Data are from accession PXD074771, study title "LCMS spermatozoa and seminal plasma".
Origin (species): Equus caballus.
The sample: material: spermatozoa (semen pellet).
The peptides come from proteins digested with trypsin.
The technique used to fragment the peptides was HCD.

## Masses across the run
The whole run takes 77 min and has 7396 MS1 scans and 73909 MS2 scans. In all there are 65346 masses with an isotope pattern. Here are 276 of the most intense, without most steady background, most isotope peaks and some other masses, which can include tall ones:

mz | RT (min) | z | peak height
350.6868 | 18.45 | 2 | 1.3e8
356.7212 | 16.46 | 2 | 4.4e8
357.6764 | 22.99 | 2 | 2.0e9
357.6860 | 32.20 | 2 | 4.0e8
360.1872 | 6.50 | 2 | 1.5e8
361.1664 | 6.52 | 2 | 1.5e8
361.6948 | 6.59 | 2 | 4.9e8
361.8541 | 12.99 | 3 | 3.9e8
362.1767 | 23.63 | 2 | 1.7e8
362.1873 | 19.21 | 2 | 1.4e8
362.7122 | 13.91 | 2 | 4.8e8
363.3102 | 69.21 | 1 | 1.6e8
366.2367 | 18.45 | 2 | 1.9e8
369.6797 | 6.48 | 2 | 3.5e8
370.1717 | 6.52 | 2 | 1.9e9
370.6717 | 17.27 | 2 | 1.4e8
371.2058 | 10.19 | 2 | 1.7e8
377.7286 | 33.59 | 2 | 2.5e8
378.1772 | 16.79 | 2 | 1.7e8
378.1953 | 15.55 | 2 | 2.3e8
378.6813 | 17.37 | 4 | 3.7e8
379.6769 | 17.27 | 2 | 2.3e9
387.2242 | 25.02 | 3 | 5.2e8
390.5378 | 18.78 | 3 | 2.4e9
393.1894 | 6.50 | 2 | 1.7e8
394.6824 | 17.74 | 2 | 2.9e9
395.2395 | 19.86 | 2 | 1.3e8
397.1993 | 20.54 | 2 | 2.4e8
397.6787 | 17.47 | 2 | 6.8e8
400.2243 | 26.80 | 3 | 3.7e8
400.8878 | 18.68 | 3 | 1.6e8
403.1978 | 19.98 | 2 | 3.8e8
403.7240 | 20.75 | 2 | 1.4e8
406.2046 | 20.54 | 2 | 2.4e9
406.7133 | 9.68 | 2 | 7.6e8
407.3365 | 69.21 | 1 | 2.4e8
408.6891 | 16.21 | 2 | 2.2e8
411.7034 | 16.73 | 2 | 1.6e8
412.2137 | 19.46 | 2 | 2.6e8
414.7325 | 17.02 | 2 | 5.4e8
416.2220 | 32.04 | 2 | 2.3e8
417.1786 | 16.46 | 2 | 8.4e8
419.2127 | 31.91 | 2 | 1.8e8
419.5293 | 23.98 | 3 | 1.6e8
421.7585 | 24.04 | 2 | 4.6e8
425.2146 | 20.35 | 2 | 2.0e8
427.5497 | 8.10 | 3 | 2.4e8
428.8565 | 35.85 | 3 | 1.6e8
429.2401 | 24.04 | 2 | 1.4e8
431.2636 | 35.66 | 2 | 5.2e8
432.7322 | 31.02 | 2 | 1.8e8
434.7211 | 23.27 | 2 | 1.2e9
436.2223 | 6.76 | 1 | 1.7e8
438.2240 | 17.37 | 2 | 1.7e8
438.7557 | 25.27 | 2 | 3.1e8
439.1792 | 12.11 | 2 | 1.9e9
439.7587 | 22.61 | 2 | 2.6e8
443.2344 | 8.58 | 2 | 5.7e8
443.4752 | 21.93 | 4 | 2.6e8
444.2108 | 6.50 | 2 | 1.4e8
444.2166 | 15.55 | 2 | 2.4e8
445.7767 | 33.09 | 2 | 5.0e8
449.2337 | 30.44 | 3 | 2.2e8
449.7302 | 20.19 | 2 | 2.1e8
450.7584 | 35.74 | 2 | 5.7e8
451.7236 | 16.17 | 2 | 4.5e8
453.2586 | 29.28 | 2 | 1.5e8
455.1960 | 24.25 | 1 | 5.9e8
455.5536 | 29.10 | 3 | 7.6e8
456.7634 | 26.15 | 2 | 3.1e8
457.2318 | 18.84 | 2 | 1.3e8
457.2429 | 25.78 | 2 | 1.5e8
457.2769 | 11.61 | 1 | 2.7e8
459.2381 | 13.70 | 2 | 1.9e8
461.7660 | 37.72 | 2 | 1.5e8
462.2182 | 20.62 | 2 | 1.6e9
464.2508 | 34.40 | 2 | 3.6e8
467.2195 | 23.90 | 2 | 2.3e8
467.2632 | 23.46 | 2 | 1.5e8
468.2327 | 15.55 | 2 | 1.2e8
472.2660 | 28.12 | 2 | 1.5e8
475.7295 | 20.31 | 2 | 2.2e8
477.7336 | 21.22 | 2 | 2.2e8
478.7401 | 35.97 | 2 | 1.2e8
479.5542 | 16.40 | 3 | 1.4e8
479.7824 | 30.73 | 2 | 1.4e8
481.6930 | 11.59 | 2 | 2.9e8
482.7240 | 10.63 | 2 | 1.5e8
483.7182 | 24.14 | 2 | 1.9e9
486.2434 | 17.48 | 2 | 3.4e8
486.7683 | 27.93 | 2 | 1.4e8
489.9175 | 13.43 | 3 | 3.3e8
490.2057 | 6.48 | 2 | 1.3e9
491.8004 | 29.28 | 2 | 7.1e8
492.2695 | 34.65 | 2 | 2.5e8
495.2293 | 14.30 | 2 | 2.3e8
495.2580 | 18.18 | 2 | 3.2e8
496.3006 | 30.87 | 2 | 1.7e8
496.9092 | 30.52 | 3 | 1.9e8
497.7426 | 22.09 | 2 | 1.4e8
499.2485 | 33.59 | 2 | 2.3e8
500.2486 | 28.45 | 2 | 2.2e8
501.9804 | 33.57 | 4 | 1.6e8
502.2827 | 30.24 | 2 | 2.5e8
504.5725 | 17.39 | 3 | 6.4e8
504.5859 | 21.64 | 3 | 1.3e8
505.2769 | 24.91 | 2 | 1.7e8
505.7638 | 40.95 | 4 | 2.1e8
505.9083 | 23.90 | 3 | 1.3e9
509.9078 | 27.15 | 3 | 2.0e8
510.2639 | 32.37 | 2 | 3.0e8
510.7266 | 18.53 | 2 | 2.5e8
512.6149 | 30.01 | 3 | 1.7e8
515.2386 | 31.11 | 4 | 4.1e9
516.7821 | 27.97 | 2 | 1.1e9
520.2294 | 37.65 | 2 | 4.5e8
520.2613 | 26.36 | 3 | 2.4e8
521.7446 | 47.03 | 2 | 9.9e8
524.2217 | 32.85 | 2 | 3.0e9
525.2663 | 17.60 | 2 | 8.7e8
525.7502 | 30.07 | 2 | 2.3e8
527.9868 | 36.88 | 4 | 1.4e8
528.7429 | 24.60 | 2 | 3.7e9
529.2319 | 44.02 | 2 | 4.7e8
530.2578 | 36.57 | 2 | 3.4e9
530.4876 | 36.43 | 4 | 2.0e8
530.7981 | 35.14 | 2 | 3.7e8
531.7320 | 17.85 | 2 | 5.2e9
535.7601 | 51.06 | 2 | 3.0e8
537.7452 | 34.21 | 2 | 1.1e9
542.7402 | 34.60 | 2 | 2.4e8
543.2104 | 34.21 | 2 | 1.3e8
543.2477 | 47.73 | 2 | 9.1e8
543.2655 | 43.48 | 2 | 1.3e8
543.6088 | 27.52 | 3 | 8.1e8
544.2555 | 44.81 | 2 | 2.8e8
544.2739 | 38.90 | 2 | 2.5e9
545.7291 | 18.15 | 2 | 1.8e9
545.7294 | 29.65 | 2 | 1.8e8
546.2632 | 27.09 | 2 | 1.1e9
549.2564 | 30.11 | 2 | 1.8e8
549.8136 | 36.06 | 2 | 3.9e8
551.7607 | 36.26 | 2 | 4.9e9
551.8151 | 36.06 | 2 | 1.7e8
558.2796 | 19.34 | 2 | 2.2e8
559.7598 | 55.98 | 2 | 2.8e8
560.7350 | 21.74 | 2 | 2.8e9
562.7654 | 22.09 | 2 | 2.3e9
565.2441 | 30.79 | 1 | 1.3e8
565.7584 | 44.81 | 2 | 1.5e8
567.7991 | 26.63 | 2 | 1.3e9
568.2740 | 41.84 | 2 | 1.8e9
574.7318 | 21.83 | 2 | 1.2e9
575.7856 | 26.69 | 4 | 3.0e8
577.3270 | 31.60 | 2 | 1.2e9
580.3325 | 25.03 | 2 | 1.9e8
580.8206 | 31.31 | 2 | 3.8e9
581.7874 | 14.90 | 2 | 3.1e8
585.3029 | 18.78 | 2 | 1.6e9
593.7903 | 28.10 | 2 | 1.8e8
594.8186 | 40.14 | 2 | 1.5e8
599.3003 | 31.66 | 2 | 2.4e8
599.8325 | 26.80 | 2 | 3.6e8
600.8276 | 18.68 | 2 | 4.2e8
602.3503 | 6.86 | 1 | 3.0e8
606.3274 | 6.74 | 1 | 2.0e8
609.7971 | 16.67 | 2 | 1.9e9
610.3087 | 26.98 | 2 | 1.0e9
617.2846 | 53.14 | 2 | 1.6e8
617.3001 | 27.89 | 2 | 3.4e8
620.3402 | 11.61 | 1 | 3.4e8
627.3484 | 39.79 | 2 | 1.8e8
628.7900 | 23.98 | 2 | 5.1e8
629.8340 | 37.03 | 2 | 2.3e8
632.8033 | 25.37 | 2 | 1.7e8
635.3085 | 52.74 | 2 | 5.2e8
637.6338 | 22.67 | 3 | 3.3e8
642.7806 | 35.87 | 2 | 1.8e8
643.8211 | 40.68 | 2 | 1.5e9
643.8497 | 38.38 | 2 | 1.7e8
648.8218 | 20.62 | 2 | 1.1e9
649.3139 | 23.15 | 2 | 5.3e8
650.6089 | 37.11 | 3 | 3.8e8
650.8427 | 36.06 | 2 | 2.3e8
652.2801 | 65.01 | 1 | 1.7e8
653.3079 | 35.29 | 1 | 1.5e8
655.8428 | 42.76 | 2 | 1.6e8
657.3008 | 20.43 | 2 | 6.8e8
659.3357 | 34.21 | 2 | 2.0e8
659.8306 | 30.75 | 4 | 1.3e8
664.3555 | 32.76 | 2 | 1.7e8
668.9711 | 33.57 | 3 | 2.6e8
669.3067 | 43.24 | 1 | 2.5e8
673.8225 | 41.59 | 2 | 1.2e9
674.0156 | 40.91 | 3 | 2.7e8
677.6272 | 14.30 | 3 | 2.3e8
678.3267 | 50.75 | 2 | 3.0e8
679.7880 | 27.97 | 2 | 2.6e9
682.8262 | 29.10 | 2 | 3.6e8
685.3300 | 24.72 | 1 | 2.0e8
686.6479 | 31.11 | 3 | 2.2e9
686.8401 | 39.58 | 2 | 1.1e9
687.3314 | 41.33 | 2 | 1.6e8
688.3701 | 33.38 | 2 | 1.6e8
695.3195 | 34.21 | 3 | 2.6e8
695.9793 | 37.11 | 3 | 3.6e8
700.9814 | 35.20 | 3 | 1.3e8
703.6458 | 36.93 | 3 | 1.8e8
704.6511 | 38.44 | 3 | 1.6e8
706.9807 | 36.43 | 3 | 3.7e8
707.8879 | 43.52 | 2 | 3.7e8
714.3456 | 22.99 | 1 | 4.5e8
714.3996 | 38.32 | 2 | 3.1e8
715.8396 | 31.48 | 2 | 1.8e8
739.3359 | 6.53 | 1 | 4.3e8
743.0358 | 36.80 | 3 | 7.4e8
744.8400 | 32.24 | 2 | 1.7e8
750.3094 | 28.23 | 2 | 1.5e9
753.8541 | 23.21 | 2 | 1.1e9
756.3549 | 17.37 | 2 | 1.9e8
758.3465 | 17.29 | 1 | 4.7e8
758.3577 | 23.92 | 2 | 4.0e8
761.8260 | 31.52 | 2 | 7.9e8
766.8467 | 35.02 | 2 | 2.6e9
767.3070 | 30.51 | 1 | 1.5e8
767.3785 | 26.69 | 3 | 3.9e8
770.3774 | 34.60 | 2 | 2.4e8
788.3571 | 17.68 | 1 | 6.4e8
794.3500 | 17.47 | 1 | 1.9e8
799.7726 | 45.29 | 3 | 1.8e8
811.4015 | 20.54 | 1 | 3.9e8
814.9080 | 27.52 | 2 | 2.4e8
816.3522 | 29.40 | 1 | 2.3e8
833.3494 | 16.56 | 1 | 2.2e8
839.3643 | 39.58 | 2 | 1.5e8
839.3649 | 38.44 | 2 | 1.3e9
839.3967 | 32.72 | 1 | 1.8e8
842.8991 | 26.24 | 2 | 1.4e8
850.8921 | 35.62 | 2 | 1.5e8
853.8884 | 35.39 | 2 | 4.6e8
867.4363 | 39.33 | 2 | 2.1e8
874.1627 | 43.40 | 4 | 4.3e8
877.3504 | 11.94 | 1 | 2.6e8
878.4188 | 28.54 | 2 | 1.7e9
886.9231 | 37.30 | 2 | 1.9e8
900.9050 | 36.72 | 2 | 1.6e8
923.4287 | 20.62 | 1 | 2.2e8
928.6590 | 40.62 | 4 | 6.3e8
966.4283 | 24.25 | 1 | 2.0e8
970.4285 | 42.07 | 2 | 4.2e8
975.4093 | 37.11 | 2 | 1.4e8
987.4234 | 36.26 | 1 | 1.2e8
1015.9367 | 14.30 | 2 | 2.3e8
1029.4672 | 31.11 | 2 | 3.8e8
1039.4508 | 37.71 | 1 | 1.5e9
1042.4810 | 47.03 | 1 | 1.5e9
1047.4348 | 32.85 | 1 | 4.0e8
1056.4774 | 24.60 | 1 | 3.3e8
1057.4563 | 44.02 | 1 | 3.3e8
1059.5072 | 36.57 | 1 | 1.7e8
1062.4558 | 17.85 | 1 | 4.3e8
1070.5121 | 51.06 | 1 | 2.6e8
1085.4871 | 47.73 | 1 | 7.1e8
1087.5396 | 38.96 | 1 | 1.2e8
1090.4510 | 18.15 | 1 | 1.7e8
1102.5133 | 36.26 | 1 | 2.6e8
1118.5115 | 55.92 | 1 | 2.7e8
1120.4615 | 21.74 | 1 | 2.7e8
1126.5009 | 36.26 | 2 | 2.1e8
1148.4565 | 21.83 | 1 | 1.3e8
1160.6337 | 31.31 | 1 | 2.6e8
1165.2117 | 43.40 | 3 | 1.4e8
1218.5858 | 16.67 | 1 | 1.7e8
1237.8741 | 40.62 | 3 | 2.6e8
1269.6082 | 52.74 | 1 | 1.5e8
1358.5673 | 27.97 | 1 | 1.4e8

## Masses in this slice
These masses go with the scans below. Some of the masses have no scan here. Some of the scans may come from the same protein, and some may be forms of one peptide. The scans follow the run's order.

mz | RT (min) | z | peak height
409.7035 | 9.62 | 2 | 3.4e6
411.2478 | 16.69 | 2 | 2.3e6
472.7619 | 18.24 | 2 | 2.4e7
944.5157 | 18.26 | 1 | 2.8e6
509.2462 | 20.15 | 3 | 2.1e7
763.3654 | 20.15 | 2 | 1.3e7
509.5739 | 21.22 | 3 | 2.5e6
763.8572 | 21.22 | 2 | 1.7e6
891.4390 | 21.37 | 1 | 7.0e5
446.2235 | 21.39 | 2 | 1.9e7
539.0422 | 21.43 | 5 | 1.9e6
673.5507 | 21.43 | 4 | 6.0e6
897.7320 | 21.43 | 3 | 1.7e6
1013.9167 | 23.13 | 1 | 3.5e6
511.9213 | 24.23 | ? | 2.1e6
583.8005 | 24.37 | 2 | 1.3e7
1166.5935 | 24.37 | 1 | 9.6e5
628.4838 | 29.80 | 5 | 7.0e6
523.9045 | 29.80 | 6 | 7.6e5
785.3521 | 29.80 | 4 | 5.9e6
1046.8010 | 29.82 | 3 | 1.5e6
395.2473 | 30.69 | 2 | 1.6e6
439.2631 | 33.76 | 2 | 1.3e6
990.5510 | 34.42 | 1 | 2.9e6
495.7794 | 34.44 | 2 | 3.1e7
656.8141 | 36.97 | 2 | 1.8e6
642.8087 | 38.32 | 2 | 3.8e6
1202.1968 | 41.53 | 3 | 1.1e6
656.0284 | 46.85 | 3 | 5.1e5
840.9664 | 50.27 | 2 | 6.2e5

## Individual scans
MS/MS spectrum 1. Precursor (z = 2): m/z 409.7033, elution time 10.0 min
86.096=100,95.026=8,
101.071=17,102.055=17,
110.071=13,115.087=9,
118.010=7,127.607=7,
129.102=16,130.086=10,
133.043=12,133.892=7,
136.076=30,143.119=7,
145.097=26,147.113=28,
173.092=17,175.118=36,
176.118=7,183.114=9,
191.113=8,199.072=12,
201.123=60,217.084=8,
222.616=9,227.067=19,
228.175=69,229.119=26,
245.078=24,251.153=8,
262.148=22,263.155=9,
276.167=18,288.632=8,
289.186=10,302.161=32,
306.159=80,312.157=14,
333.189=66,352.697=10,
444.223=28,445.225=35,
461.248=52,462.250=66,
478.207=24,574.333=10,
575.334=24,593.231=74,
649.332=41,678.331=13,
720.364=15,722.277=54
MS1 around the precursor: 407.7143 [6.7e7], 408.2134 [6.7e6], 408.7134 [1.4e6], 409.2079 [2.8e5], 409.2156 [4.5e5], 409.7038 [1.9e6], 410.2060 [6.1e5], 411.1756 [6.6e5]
Top candidate: EDIQASR, probability 0.98
Ions assigned: 86.096 Imm-L/I; 101.071 Imm-Q; 102.055 a1; 175.118 y1; 217.084 a2; 222.616 y4-NH3^2; 227.067 b2-H2O; 245.078 b2; 262.148 y2; 333.189 y3; 444.223 y4-NH3; 461.248 y4; 574.333 y5

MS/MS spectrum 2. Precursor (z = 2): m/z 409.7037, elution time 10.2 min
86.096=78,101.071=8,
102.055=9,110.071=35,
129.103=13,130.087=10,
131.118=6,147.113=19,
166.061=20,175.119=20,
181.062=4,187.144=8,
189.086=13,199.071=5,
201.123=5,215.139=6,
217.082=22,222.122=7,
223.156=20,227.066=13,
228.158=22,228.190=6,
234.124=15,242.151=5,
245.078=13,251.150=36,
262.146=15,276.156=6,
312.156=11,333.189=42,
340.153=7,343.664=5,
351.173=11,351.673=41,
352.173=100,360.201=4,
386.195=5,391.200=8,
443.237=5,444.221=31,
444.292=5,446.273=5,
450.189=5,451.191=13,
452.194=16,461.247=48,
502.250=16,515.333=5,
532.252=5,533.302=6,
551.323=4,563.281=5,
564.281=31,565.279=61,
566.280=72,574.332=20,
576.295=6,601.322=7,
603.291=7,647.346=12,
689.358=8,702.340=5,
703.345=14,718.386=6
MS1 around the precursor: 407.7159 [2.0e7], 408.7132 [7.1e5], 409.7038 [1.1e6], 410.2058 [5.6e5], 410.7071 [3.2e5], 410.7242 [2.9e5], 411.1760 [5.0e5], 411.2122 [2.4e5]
The same precursor as scan 1 and at about the same time. Recurring here: scan 1's b2, y1, y3, y4 and y5.
Top candidate: EDIQASR, probability 0.99
Ions assigned: 86.096 Imm-L/I; 101.071 Imm-Q; 102.055 a1; 175.119 y1; 217.082 a2; 222.122 y4-H2O^2; 227.066 b2-H2O; 245.078 b2; 333.189 y3; 340.153 b3-H2O; 443.237 y4-H2O; 444.221 y4-NH3; 461.247 y4; 574.332 y5; 689.358 y6

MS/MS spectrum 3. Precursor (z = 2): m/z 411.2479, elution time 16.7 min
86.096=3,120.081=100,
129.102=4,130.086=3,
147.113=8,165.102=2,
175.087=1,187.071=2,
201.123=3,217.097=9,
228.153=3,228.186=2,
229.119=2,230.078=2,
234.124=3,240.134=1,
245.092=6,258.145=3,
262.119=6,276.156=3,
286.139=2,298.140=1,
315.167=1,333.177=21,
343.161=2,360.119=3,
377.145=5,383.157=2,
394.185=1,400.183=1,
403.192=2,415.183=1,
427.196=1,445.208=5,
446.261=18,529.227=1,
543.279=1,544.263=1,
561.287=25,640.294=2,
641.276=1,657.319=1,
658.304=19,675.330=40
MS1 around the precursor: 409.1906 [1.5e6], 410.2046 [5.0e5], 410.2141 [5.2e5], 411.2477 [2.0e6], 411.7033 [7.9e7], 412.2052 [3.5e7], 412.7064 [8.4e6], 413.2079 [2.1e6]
Top candidate: no peptide assigned
Several fragments fit a peptide of similar m/z: FNDLGEK, 2+, precursor 411.70. Ions: 147.113 y1; 262.119 b2; 276.156 y2; 333.177 y3; 377.145 b3; 446.261 y4; 561.287 y5; 675.330 y6

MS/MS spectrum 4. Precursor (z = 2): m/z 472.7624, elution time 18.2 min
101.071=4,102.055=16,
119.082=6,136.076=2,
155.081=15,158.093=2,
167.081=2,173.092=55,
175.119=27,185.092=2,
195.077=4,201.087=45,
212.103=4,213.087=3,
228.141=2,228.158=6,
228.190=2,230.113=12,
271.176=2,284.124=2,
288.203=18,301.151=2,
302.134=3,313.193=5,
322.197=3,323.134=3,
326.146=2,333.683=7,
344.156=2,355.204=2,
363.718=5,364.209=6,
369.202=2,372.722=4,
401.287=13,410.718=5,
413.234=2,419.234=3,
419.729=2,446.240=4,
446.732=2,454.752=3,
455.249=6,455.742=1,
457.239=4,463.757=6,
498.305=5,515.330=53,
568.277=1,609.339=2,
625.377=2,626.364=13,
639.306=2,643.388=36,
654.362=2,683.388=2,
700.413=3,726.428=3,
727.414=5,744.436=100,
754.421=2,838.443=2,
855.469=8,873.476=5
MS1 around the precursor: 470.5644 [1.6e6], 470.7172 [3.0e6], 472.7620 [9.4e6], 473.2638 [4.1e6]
Top candidate: AETQNLIR, probability 0.99
Ions assigned: 101.071 Imm-Q; 102.055 Imm-E; 158.093 y1-NH3; 173.092 a2; 175.119 y1; 201.087 b2; 212.103 internal TQ-H2O; 230.113 internal TQ; 271.176 y2-NH3; 284.124 b3-H2O; 288.203 y2; 302.134 b3; 322.197 y5^2; 326.146 internal TQN-H2O; 344.156 internal TQN; 363.718 y6-H2O^2; 364.209 y6-NH3^2; 372.722 y6^2; 401.287 y3; 457.239 internal TQNL; 463.757 precursor-H2O^2; 498.305 y4-NH3; 515.330 y4; 626.364 y5-NH3; 639.306 b6-H2O; 643.388 y5; 726.428 y6-H2O; 727.414 y6-NH3; 744.436 y6; 855.469 y7-H2O; 873.476 y7

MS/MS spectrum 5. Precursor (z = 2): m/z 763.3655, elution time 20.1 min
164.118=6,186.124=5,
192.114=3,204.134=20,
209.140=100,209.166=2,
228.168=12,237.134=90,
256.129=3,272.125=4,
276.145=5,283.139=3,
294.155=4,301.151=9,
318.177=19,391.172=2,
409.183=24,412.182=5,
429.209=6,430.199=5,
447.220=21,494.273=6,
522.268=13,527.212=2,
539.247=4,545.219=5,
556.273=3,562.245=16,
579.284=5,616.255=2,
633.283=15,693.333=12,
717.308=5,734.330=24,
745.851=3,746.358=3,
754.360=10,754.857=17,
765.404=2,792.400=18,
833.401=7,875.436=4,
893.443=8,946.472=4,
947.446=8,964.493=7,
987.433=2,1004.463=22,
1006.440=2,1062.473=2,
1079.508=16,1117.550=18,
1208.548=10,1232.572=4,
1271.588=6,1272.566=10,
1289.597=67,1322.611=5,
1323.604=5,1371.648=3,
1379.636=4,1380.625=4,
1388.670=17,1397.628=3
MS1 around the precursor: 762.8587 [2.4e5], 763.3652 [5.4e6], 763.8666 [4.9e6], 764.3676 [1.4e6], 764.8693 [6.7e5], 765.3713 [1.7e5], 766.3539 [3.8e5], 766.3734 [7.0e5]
Top candidate: HVGDLGNVTADENGK, probability 0.99
Ions assigned: 186.124 y2-H2O; 204.134 y2; 209.140 a2; 237.134 b2; 272.125 internal VGD; 276.145 b3-H2O; 294.155 b3; 301.151 y3-NH3; 318.177 y3; 391.172 b4-H2O; 409.183 b4; 429.209 y4-H2O; 430.199 y4-NH3; 447.220 y4; 494.273 a5; 522.268 b5; 545.219 y5-NH3; 562.245 y5; 579.284 b6; 616.255 y6-NH3; 633.283 y6; 693.333 b7; 717.308 y7-NH3; 734.330 y7; 754.360 precursor-H2O^2; 754.857 precursor-NH3^2; 792.400 b8; 833.401 y8; 875.436 b9-H2O; 893.443 b9; 946.472 b10-H2O; 947.446 y9; 964.493 b10; 987.433 y10-NH3; 1004.463 y10; 1062.473 b11-NH3; 1079.508 b11; 1117.550 y11; 1208.548 b12; 1232.572 y12; 1271.588 y13-H2O; 1272.566 y13-NH3; 1289.597 y13; 1322.611 b13; 1323.604 b13+i; 1371.648 y14-NH3; 1379.636 b14; 1388.670 y14

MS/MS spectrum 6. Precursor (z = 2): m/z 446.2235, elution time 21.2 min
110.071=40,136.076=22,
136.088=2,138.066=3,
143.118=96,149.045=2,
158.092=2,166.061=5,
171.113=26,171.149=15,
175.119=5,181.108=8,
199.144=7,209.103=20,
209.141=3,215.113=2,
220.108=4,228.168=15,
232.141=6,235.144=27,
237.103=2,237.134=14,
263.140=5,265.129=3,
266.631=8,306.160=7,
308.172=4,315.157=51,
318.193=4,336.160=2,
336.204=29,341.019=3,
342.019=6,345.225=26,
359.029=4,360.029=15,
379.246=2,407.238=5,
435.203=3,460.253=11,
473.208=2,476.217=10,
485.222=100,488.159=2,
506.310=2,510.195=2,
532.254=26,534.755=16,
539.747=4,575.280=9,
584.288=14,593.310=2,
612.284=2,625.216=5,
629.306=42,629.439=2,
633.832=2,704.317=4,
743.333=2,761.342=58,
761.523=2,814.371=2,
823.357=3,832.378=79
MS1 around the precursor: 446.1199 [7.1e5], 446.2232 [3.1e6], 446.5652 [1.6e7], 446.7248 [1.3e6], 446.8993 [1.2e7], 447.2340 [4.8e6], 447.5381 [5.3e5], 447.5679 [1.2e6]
Top candidate: YVPPEMR, probability 0.99
Ions assigned: 136.076 Imm-Y; 158.092 y1-NH3; 175.119 y1; 235.144 a2; 263.140 b2; 266.631 y4^2; 306.160 y2; 315.157 y5^2; 435.203 y3; 532.254 y4; 612.284 y5-NH3; 629.306 y5

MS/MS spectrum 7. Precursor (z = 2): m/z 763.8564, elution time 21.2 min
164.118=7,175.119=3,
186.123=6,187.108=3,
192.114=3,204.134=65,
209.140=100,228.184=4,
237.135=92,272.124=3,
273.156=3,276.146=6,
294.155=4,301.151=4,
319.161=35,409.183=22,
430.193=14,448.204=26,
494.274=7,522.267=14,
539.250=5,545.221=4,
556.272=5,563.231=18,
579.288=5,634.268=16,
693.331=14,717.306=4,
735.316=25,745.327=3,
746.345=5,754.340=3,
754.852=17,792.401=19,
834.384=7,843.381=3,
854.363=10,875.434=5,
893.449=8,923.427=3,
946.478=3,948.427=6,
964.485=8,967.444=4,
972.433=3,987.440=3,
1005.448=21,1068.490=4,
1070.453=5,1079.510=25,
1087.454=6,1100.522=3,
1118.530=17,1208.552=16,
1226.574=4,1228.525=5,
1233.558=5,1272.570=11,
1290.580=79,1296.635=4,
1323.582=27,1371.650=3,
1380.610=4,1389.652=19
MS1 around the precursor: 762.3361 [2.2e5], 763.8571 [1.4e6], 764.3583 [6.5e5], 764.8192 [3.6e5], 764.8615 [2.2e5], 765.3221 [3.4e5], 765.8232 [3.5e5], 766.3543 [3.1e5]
Against scan 5, this peptide measures about 0.98 Da heavier. Recurring here: scan 5's b6, b7, b8, b9, b10, b11, b12 and y2. Shifted by that mass: scan 5's b13 to 1323.582, b14 to 1380.610, y3 to 319.161, y4 to 448.204, y5 to 563.231.
Top candidate: HVGDLGNVTADEN(+0.98)GK, probability 0.99
Ions assigned: 186.123 y2-H2O; 187.108 y2-NH3; 204.134 y2; 209.140 a2; 237.135 b2; 272.124 internal VGD; 276.146 b3-H2O; 294.155 b3; 301.151 y3-H2O; 319.161 y3; 409.183 b4; 430.193 y4-H2O; 448.204 y4; 494.274 a5; 522.267 b5; 545.221 y5-H2O; 563.231 y5; 579.288 b6; 634.268 y6; 693.331 b7; 717.306 y7-H2O; 735.316 y7; 754.852 precursor-H2O^2; 792.401 b8; 834.384 y8; 875.434 b9-H2O; 893.449 b9; 946.478 b10-H2O; 948.427 y9; 964.485 b10; 987.440 y10-H2O; 1005.448 y10; 1079.510 b11; 1100.522 y11-H2O; 1118.530 y11; 1208.552 b12; 1233.558 y12; 1272.570 y13-H2O; 1290.580 y13; 1323.582 b13; 1371.650 y14-H2O; 1380.610 b14; 1389.652 y14

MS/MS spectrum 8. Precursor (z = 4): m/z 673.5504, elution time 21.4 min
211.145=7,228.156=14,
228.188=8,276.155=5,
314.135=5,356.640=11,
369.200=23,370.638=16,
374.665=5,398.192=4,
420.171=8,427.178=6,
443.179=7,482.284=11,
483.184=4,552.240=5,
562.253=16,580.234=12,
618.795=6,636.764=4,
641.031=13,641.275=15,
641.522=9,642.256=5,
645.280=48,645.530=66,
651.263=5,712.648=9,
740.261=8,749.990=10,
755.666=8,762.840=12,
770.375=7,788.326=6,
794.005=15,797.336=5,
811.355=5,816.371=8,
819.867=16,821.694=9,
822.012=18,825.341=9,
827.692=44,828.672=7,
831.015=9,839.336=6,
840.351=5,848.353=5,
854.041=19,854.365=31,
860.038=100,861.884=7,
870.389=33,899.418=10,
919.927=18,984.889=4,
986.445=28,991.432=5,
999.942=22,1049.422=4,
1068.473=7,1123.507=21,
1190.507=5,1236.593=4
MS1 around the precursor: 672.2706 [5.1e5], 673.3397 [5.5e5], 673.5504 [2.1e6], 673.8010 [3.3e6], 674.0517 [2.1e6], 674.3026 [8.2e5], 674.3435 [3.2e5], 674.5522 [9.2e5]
Top candidate: IPTDEHC(+57.02)VTNC(+57.02)QLHSEC(+57.02)QIGHR, probability 0.99
Ions assigned: 211.145 b2; 314.135 internal PTD; 369.200 y3; 427.178 b7^2; 443.179 internal PTDE; 482.284 y4; 483.184 internal TDEH; 562.253 y9^2; 580.234 internal PTDEH; 618.795 y10^2; 641.275 b16^3; 645.280 y21^4; 645.530 y21^4+i; 712.648 y17^3; 755.666 y18^3; 762.840 y12^2; 770.375 y6; 794.005 b20^3; 811.355 y13-NH3^2; 819.867 y13^2; 827.692 y20^3; 860.038 y21^3; 861.884 y14-NH3^2; 870.389 y14^2; 899.418 y7; 919.927 y15^2; 986.445 y8; 991.432 y16-NH3^2; 999.942 y16^2; 1068.473 y17^2; 1123.507 y9; 1190.507 b20^2; 1236.593 y10

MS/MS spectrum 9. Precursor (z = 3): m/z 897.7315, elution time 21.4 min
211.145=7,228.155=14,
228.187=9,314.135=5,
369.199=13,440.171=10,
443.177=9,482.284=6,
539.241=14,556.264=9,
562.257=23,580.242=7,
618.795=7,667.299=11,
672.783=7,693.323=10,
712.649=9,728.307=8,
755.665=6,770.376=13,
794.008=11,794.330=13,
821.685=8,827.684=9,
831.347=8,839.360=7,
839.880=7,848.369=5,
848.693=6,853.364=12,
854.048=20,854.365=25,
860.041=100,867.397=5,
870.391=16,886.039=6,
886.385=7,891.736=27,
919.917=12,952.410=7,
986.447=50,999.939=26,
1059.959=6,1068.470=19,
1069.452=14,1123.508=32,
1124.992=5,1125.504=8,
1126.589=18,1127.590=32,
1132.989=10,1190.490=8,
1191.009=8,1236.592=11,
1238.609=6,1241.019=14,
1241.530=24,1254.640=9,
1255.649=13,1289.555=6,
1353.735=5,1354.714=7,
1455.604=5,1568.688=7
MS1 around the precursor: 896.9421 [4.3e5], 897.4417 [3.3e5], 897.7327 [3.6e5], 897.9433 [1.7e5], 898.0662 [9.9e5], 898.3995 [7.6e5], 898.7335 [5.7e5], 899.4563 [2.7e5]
The same neutral mass as scan 8, in a different charge state and at about the same time. The peaks in common include that scan's y10, y10^2, y14^2, y15^2, y16^2, y17^2, y20^3 and y21^3.
Top candidate: IPTDEHC(+57.02)VTNC(+57.02)QLHSEC(+57.02)QIGHR, probability 0.99
Ions assigned: 211.145 b2; 314.135 internal PTD; 369.199 y3; 443.177 internal PTDE; 482.284 y4; 539.241 internal C(+57.02)QLH; 556.264 b5; 562.257 y9^2; 618.795 y10^2; 693.323 b6; 728.307 b12^2; 770.376 y6; 794.008 y19^3; 827.684 y20^3; 853.364 b7; 860.041 y21^3; 870.391 y14^2; 891.736 precursor-H2O^3; 919.917 y15^2; 952.410 b8; 986.447 y8; 999.939 y16^2; 1059.959 y17-NH3^2; 1068.470 y17^2; 1123.508 y9; 1132.989 y18^2; 1236.592 y10; 1241.019 y20^2; 1241.530 y20^2+i; 1289.555 y21^2; 1455.604 b12; 1568.688 b13

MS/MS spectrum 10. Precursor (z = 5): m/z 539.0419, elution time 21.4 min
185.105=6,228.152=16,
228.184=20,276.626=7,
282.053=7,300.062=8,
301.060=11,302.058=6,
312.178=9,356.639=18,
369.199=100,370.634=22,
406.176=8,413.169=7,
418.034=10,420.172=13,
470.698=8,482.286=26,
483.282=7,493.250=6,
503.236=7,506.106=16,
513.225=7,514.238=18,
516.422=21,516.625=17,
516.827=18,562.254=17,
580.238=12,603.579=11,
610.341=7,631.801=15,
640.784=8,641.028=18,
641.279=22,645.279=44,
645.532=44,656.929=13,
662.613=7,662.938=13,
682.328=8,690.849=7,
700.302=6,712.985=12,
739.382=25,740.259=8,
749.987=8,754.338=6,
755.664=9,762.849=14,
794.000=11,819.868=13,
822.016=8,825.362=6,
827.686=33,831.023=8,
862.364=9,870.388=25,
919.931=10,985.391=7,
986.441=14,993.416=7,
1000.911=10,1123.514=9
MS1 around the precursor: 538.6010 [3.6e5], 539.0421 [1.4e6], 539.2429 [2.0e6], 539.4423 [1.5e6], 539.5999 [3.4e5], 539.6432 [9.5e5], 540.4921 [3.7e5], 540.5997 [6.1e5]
Same neutral mass as scan 9, at another charge and at about the same time. Shared peaks include that scan's y3, y4, y8, y9, y9^2, y14^2, y15^2 and y20^3.
Top candidate: IPTDEHC(+57.02)VTNC(+57.02)QLHSEC(+57.02)QIGHR, probability 0.99
Ions assigned: 185.105 y3^2; 312.178 y2; 369.199 y3; 482.286 y4; 562.254 y9^2; 580.238 internal PTDEH; 610.341 y5; 641.279 b16^3; 754.338 y12-NH3^2; 755.664 y18^3; 762.849 y12^2; 794.000 b20^3; 819.868 y13^2; 827.686 y20^3; 870.388 y14^2; 919.931 y15^2; 986.441 y8; 1123.514 y9

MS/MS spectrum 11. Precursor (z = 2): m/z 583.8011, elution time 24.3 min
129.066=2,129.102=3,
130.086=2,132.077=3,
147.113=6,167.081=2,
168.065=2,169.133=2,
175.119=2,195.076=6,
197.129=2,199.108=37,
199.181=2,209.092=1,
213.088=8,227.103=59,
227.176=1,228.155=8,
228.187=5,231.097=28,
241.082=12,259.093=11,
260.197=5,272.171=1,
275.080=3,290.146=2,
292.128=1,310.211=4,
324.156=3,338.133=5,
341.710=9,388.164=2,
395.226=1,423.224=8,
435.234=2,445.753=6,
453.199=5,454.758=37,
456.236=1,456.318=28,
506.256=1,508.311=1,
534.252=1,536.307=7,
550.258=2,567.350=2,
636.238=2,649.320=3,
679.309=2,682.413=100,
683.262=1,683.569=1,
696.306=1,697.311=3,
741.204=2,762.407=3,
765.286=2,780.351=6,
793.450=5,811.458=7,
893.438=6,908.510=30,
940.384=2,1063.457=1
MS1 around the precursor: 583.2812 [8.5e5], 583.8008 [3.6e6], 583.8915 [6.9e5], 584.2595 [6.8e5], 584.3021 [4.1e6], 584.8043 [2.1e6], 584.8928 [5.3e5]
Top candidate: EEPEPEPVLK, probability 0.99
Ions assigned: 129.102 y1-H2O; 130.086 y1-NH3; 147.113 y1; 169.133 internal PV-CO; 197.129 internal PV; 199.108 internal EP-CO; 209.092 internal EP-H2O; 227.103 internal EP; 231.097 a2; 241.082 b2-H2O; 259.093 b2; 260.197 y2; 310.211 internal PVL; 324.156 internal PEP; 338.133 b3-H2O; 341.710 y6^2; 423.224 internal PEPV; 445.753 y8-H2O^2; 453.199 internal EPEP; 454.758 y8^2; 456.318 y4; 536.307 internal PEPVL; 567.350 y5-H2O; 649.320 internal PEPEPV; 682.413 y6; 793.450 y7-H2O; 811.458 y7; 908.510 y8
Probably co-isolated: NC(+57.02)LTEDYPR, 2+, precursor 584.26. Ions: 175.119 y1; 272.171 y2; 275.080 b2; 388.164 b3; 435.234 y3; 550.258 y4; 679.309 y5; 780.351 y6; 893.438 y7

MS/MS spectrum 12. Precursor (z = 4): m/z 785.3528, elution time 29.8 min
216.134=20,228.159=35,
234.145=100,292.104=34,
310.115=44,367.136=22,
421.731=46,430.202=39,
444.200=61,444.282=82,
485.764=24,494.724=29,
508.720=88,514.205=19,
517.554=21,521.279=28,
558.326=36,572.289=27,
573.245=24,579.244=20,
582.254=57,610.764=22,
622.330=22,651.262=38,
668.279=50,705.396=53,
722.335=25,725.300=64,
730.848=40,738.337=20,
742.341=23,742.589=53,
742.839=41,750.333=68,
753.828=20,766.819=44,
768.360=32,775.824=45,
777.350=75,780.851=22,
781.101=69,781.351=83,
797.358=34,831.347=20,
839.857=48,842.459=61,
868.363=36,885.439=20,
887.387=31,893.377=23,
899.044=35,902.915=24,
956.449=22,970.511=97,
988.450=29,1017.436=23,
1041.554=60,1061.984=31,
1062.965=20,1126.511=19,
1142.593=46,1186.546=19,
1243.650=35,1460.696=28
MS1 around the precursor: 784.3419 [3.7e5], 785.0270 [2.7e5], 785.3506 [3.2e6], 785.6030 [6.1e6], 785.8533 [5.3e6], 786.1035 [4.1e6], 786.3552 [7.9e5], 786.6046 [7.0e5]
Top candidate: GDHGFHVHEFGDNTQGC(+57.02)TTAGAHFNPLSK, probability 0.99
Ions assigned: 216.134 y2-H2O; 234.145 y2; 292.104 b3-H2O; 310.115 b3; 367.136 b4; 421.731 y7^2; 444.200 b8^2; 444.282 y4; 485.764 y9^2; 508.720 b9^2; 514.205 b5; 517.554 b14^3; 521.279 y10^2; 558.326 y5; 573.245 b10-H2O^2; 579.244 b16^3; 582.254 b10^2; 610.764 b11^2; 622.330 y12^2; 651.262 b6; 668.279 b12^2; 705.396 y6; 722.335 y14-NH3^2; 725.300 b13^2; 730.848 y14^2; 742.341 y27^4; 742.589 y27^4+i; 742.839 y27^4+2i; 750.333 b7; 766.819 b14-H2O^2; 775.824 b14^2; 780.851 precursor-H2O^4; 781.101 precursor-NH3^4; 781.351 precursor-NH3^4+i; 831.347 b15-NH3^2; 839.857 b15^2; 842.459 y7; 868.363 b16^2; 887.387 b8; 899.044 b25^3; 970.511 y9; 988.450 y19^2; 1041.554 y10; 1061.984 y20^2; 1126.511 y21^2; 1142.593 y11; 1243.650 y12; 1460.696 y14

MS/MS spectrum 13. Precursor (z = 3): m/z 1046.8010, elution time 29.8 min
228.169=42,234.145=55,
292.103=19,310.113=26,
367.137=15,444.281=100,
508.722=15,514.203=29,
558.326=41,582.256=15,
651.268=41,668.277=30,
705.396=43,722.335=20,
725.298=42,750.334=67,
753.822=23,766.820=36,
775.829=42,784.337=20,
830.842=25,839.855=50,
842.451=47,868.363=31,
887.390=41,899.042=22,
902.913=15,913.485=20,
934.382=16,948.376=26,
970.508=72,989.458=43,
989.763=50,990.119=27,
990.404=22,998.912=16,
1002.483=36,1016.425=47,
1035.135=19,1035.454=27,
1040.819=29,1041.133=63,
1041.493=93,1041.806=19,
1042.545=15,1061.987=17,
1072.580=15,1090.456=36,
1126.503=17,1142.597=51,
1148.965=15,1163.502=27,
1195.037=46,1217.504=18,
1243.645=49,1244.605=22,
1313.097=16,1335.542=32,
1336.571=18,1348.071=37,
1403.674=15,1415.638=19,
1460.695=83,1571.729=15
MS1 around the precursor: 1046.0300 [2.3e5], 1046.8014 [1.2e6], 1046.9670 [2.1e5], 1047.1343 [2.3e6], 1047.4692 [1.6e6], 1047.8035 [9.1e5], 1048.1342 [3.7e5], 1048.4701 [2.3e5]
Same neutral mass as scan 12, in a different charge state and at about the same time. The peaks in common include scan 12's y6, y7, y9, y11, y12, y14, y20^2 and y21^2.
Top candidate: GDHGFHVHEFGDNTQGC(+57.02)TTAGAHFNPLSK, probability 0.99
Ions assigned: 234.145 y2; 292.103 b3-H2O; 310.113 b3; 367.137 b4; 444.281 y4; 508.722 b9^2; 514.203 b5; 558.326 y5; 582.256 b10^2; 651.268 b6; 668.277 b12^2; 705.396 y6; 722.335 y14-NH3^2; 725.298 b13^2; 750.334 b7; 766.820 b14-H2O^2; 775.829 b14^2; 830.842 b15-H2O^2; 839.855 b15^2; 842.451 y7; 868.363 b16^2; 887.390 b8; 913.485 y8; 948.376 b17^2; 970.508 y9; 989.458 y27^3; 990.404 b18-NH3^2; 998.912 b18^2; 1016.425 b9; 1041.133 precursor-NH3^3; 1061.987 y20^2; 1126.503 y21^2; 1142.597 y11; 1148.965 b22^2; 1163.502 b10; 1195.037 y22^2; 1217.504 b23^2; 1243.645 y12; 1313.097 y24^2; 1335.542 b12; 1348.071 b25^2; 1403.674 y13; 1460.695 y14; 1571.729 y15-NH3

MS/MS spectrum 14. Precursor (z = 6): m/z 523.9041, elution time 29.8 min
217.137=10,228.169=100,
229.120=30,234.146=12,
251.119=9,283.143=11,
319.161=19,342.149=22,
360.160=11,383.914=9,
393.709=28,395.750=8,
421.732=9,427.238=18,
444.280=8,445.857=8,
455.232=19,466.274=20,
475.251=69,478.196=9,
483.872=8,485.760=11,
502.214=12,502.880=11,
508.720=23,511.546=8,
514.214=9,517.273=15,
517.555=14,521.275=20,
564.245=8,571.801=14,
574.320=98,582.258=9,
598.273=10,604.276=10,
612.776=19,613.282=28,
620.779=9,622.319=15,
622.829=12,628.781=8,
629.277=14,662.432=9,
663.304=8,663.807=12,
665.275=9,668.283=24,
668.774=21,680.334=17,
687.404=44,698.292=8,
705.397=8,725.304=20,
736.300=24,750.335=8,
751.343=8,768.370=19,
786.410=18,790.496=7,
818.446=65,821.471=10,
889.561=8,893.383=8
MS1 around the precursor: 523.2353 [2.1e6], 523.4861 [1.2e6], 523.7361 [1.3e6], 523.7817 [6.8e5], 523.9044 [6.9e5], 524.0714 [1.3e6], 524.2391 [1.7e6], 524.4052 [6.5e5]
Same neutral mass as scan 13, at another charge and at about the same time. Shared peaks include scan 13's b7, b9^2, b10^2, b12^2, b13^2, y2, y4 and y6.
Top candidate: GDHGFHVHEFGDNTQGC(+57.02)TTAGAHFNPLSK, probability 0.99
Ions assigned: 234.146 y2; 421.732 y7^2; 444.280 y4; 445.857 b12^3; 483.872 b13^3; 485.760 y9^2; 508.720 b9^2; 517.555 b14^3; 521.275 y10^2; 571.801 y11^2; 582.258 b10^2; 668.283 b12^2; 705.397 y6; 725.304 b13^2; 750.335 b7; 751.343 y21^3
Probably co-isolated: EVMIVGVGDK, 2+, precursor 523.78. Ions: 229.120 b2; 319.161 y3; 360.160 b3; 475.251 y5; 574.320 y6; 687.404 y7; 818.446 y8

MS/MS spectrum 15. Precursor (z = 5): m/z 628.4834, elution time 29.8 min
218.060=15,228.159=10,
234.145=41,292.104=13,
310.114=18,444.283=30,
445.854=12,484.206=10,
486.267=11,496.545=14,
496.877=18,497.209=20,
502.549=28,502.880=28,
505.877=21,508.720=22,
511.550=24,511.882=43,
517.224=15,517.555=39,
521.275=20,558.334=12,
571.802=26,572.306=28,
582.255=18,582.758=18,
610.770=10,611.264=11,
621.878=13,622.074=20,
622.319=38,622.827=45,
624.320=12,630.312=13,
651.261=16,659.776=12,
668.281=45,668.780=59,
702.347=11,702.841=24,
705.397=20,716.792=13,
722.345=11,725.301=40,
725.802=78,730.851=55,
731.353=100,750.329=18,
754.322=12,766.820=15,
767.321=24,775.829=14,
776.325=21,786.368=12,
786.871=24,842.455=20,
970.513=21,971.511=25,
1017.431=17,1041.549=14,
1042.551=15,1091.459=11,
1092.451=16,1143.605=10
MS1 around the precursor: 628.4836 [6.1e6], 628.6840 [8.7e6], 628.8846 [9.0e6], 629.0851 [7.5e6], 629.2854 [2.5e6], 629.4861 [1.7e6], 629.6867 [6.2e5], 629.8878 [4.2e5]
The same neutral mass as scan 14, at another charge and at about the same time. Recurring here: scan 14's b12^3, b13^2, b14^3, y2, y4, y6, y10^2 and y11^2.
Top candidate: GDHGFHVHEFGDNTQGC(+57.02)TTAGAHFNPLSK, probability 0.99
Ions assigned: 218.060 internal GC(+57.02); 234.145 y2; 292.104 b3-H2O; 310.114 b3; 444.283 y4; 445.854 b12^3; 508.720 b9^2; 517.555 b14^3; 521.275 y10^2; 558.334 y5; 571.802 y11^2; 572.306 y11^2+i; 582.255 b10^2; 582.758 b10^2+i; 610.770 b11^2; 622.319 y12^2; 651.261 b6; 668.281 b12^2; 668.780 b12^2+i; 702.347 y13^2; 705.397 y6; 716.792 b13-NH3^2; 722.345 y14-NH3^2; 725.301 b13^2; 730.851 y14^2; 750.329 b7; 766.820 b14-H2O^2; 767.321 b14-NH3^2; 775.829 b14^2; 776.325 b14^2+i; 786.368 y15-NH3^2; 786.871 y15-NH3^2+i; 842.455 y7; 970.513 y9; 971.511 y9+i; 1041.549 y10; 1042.551 y10+i

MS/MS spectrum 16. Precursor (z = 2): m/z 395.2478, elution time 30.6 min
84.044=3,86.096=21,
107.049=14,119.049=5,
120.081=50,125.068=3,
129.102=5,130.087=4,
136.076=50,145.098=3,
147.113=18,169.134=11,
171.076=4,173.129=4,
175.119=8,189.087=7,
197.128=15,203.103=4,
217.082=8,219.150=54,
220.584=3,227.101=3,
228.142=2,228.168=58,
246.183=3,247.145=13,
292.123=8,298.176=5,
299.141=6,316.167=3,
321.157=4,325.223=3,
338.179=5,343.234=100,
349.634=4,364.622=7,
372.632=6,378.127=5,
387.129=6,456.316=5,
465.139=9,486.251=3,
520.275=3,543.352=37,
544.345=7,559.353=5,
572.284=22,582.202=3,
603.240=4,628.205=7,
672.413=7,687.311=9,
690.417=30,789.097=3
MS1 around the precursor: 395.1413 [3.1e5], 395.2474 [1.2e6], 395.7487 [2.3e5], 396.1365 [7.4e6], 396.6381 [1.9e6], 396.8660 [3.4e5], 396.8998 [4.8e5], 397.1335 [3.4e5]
Top candidate: VFSIPVK, probability 0.99
Ions assigned: 86.096 Imm-L/I; 120.081 Imm-F; 129.102 y1-H2O; 130.087 y1-NH3; 147.113 y1; 169.134 internal PV-CO; 197.128 internal PV; 219.150 a2; 246.183 y2; 247.145 b2; 298.176 internal SIP; 316.167 b3-H2O; 325.223 y3-H2O; 343.234 y3; 456.316 y4; 543.352 y5; 672.413 y6-H2O; 690.417 y6

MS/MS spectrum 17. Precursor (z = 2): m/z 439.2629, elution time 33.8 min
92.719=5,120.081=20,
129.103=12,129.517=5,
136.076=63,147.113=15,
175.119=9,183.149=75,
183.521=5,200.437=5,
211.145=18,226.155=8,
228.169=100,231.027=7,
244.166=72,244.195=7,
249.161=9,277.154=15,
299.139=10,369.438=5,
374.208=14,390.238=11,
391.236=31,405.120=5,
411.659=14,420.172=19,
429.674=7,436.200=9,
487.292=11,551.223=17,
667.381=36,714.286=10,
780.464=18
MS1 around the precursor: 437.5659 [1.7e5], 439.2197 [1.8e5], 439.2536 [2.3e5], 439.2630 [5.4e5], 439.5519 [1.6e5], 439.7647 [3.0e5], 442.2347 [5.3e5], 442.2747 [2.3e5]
Top candidate: PIYIFPK, probability 0.99
Ions assigned: 120.081 Imm-F; 129.103 y1-H2O; 136.076 Imm-Y; 147.113 y1; 183.149 a2; 211.145 b2; 226.155 y2-H2O; 244.166 y2; 249.161 internal IY-CO; 277.154 internal IY; 374.208 b3; 390.238 internal IYI; 391.236 y3; 487.292 b4; 667.381 y5; 780.464 y6

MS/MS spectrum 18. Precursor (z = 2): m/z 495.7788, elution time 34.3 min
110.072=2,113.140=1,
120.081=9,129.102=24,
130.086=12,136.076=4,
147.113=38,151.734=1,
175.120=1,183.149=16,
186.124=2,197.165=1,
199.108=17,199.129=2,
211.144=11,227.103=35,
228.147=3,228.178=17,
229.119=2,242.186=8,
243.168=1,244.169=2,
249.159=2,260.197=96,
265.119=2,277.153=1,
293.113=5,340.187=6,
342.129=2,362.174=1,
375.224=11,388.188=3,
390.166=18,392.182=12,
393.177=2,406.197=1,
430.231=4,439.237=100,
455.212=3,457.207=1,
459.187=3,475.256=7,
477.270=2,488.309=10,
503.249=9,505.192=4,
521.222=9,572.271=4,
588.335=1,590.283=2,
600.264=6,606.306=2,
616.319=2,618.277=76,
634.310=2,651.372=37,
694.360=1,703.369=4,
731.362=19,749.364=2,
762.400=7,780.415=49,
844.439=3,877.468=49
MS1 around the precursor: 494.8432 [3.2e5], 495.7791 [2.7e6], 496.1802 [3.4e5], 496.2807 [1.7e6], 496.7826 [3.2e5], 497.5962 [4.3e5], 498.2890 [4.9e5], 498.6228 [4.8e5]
Top candidate: LPEYLDIK, probability 0.99
Ions assigned: 129.102 y1-H2O; 130.086 y1-NH3; 136.076 Imm-Y; 147.113 y1; 183.149 a2; 199.108 internal PE-CO; 211.144 b2; 227.103 internal PE; 229.119 internal LD; 242.186 y2-H2O; 243.168 y2-NH3; 249.159 internal YL-CO; 260.197 y2; 265.119 internal EY-CO; 277.153 internal YL; 293.113 internal EY; 340.187 b3; 375.224 y3; 388.188 internal EYL-H2O; 390.166 internal PEY; 392.182 internal YLD; 406.197 internal EYL; 430.231 y7-H2O^2; 439.237 y7^2; 475.256 a4; 488.309 y4; 503.249 b4; 521.222 internal EYLD; 618.277 internal PEYLD; 651.372 y5; 703.369 a6; 731.362 b6; 762.400 y6-H2O; 780.415 y6; 844.439 b7; 877.468 y7

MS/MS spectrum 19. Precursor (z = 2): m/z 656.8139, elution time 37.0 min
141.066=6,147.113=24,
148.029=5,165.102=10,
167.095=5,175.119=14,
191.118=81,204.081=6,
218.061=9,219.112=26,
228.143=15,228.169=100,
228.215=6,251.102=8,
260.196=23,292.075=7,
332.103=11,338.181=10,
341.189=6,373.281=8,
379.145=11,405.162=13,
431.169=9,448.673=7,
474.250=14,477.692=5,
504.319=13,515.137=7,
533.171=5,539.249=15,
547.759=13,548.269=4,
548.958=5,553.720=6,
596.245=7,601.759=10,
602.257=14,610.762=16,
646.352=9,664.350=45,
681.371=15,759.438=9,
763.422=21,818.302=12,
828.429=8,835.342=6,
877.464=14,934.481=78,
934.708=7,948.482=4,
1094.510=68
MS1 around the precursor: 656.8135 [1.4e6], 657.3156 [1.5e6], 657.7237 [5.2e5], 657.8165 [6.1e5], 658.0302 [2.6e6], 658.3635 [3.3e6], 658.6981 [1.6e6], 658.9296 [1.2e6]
Top candidate: AFC(+57.02)GNVC(+57.02)MLLK, probability 0.99
Ions assigned: 147.113 y1; 191.118 a2; 218.061 internal C(+57.02)G; 219.112 b2; 260.196 y2; 332.103 internal C(+57.02)GN; 373.281 y3; 379.145 b3; 405.162 internal C(+57.02)ML; 431.169 internal C(+57.02)GNV; 504.319 y4; 539.249 y9-NH3^2; 547.759 y9^2; 664.350 y5; 763.422 y6; 877.464 y7; 934.481 y8; 1094.510 y9

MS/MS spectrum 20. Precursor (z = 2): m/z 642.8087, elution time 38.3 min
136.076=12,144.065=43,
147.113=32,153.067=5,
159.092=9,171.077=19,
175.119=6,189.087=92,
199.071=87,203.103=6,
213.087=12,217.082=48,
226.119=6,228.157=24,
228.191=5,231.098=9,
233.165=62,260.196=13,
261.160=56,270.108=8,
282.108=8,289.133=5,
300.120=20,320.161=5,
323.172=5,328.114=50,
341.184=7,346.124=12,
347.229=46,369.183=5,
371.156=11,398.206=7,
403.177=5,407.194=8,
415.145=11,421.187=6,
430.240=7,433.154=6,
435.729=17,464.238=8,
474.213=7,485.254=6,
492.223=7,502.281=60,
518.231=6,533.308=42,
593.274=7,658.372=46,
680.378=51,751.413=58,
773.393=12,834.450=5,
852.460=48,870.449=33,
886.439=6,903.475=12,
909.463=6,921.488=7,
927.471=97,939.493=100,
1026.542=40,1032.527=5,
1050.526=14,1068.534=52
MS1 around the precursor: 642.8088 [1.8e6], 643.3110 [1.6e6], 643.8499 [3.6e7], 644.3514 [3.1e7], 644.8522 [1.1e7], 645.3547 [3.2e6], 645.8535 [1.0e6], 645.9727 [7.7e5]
Top candidate: DTESTAFWSIK, probability 0.99
Ions assigned: 147.113 y1; 159.092 Imm-W; 189.087 a2; 199.071 b2-H2O; 203.103 internal TE-CO; 213.087 internal TE-H2O; 217.082 b2; 231.098 internal TE; 260.196 y2; 320.161 internal TAF; 328.114 b3-H2O; 346.124 b3; 347.229 y3; 403.177 internal FWS-H2O; 407.194 internal STAF; 415.145 b4-H2O; 421.187 internal FWS; 433.154 b4; 492.223 internal AFWS; 533.308 y4; 680.378 y5; 751.413 y6; 834.450 y7-H2O; 852.460 y7; 921.488 y8-H2O; 939.493 y8; 1050.526 y9-H2O; 1068.534 y9

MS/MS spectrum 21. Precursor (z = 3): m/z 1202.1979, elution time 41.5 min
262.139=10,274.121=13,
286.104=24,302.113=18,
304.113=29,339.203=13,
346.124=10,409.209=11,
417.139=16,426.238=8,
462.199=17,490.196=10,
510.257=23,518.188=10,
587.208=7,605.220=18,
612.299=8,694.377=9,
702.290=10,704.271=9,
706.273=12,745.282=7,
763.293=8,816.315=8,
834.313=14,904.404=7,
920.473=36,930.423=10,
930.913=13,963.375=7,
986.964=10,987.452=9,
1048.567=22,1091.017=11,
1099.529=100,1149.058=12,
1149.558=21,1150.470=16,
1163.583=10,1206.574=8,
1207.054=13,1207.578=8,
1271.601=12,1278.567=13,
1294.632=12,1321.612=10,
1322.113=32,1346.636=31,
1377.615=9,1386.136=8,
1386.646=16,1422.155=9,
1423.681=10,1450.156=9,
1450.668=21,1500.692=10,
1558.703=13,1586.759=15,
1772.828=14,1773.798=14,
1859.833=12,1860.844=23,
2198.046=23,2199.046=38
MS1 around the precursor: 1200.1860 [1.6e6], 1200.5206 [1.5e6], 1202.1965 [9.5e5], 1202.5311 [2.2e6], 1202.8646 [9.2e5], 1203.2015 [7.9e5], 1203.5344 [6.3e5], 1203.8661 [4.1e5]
Top candidate: STDWDTGAETEDVPQLSGEYEMDKPEALTFDK, probability 0.99
Ions assigned: 262.139 y2; 274.121 internal DW-CO; 286.104 b3-H2O; 302.113 internal DW; 304.113 b3; 339.203 internal PQL; 346.124 internal TED; 409.209 y3; 417.139 internal DWD; 426.238 internal PQLS; 462.199 a4; 490.196 b4; 510.257 y4; 518.188 internal TDWD; 587.208 b5-H2O; 605.220 b5; 612.299 internal PQLSGE; 694.377 y6; 706.273 b6; 745.282 b7-H2O; 763.293 b7; 816.315 b8-H2O; 834.313 b8; 920.473 y8; 930.423 y16^2; 963.375 b9; 986.964 y17^2; 1048.567 y9; 1091.017 y19-NH3^2; 1099.529 y19^2; 1149.058 y20^2; 1149.558 y20^2+i; 1163.583 y10; 1206.574 y21^2; 1294.632 y11; 1321.612 y23^2; 1377.615 y24-NH3^2; 1386.136 y24^2; 1386.646 y24^2+i; 1423.681 y12; 1450.156 y26^2; 1450.668 y26^2+i; 1500.692 y27^2; 1586.759 y13; 1772.828 y15; 1859.833 y16; 1860.844 y16+i; 2198.046 y19; 2199.046 y19+i

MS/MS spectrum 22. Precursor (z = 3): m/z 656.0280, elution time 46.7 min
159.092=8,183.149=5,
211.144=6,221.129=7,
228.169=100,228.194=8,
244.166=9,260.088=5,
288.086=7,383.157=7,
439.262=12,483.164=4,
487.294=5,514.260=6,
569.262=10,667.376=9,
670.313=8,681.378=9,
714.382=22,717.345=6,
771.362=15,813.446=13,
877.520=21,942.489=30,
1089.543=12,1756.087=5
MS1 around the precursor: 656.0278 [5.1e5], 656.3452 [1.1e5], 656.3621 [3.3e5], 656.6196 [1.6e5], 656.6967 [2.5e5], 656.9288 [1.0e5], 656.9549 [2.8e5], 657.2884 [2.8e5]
Top candidate: ERIDSLVEFPIYIFPK, probability 0.90
Ions assigned: 244.166 y2; 439.262 y7^2; 487.294 y4-NH3; 514.260 b4; 667.376 y5; 714.382 b6; 813.446 b7; 877.520 y7; 942.489 b8; 1089.543 b9

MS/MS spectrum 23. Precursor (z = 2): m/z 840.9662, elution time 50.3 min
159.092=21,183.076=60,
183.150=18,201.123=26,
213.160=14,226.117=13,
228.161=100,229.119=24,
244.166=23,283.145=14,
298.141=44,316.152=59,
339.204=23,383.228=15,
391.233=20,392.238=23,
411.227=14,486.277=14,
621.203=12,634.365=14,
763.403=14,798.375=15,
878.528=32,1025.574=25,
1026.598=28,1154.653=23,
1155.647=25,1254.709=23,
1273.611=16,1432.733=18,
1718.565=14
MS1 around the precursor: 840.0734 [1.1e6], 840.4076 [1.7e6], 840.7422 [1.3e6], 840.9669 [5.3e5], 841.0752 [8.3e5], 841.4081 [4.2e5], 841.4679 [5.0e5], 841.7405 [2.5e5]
Top candidate: IDSLVEFPIYIFPK, probability 0.75
Ions assigned: 201.123 a2; 229.119 b2; 244.166 y2; 298.141 b3-H2O; 316.152 b3; 391.233 y3; 411.227 b4-H2O

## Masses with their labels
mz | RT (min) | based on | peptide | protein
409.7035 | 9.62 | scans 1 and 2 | EDIQASR | SPESP1
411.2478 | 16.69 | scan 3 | unassigned | -
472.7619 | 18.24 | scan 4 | AETQNLIR | SPESP1
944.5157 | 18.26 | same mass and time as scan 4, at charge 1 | AETQNLIR | SPESP1
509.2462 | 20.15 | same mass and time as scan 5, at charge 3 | HVGDLGNVTADENGK | SOD1
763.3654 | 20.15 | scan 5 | HVGDLGNVTADENGK | SOD1
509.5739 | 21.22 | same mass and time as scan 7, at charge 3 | HVGDLGNVTADEN(+0.98)GK | SOD1
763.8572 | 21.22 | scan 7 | HVGDLGNVTADEN(+0.98)GK | SOD1
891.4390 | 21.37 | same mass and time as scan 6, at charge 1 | YVPPEMR | SPESP1
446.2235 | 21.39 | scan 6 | YVPPEMR | SPESP1
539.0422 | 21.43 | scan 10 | IPTDEHC(+57.02)VTNC(+57.02)QLHSEC(+57.02)QIGHR | WAP domain-containing protein (F7BS12)
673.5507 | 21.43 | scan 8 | IPTDEHC(+57.02)VTNC(+57.02)QLHSEC(+57.02)QIGHR | WAP domain-containing protein (F7BS12)
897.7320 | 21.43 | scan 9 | IPTDEHC(+57.02)VTNC(+57.02)QLHSEC(+57.02)QIGHR | WAP domain-containing protein (F7BS12)
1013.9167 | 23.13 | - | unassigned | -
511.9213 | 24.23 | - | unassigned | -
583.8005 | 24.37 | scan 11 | EEPEPEPVLK | SPESP1
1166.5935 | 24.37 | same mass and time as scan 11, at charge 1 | EEPEPEPVLK | SPESP1
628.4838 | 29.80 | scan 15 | GDHGFHVHEFGDNTQGC(+57.02)TTAGAHFNPLSK | SOD1
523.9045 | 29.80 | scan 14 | GDHGFHVHEFGDNTQGC(+57.02)TTAGAHFNPLSK | SOD1
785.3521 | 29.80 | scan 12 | GDHGFHVHEFGDNTQGC(+57.02)TTAGAHFNPLSK | SOD1
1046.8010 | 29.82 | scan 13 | GDHGFHVHEFGDNTQGC(+57.02)TTAGAHFNPLSK | SOD1
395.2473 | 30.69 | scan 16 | VFSIPVK | PRSS45
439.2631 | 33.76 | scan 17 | PIYIFPK | WAP domain-containing protein (F7BS12)
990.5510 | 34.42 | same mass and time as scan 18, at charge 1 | LPEYLDIK | SPESP1
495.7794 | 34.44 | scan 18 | LPEYLDIK | SPESP1
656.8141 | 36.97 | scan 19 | AFC(+57.02)GNVC(+57.02)MLLK | WAP domain-containing protein (F7BS12)
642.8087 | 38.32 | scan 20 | DTESTAFWSIK | SPESP1
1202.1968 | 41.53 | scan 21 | STDWDTGAETEDVPQLSGEYEMDKPEALTFDK | SPESP1
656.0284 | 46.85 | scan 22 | ERIDSLVEFPIYIFPK | WAP domain-containing protein (F7BS12)
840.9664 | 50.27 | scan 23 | IDSLVEFPIYIFPK (uncertain) | WAP domain-containing protein (F7BS12), if the peptide is right

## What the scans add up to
- Scans 1, 2, 4, 6, 11, 18, 20 and 21: 7 peptides of Sperm equatorial segment protein 1 (SPESP1, A0A3Q2HFA8). These scans cover residues 107-117, 135-144, 177-208, 241-247, 299-313 and 332-339 of its 355 residues.
- Scans 5, 7, 12, 13, 14 and 15: 2 peptides of Superoxide dismutase [Cu-Zn] (SOD1, P00443). These scans cover residues 42-70 and 81-95 of its 154 residues.
- Scans 8, 9, 10, 17, 19 and 22: 4 peptides of WAP domain-containing protein (LOC111769911, F7BS12). These scans cover residues 85-100, 109-130 and 134-144 of its 168 residues. Scan 23 may belong here too.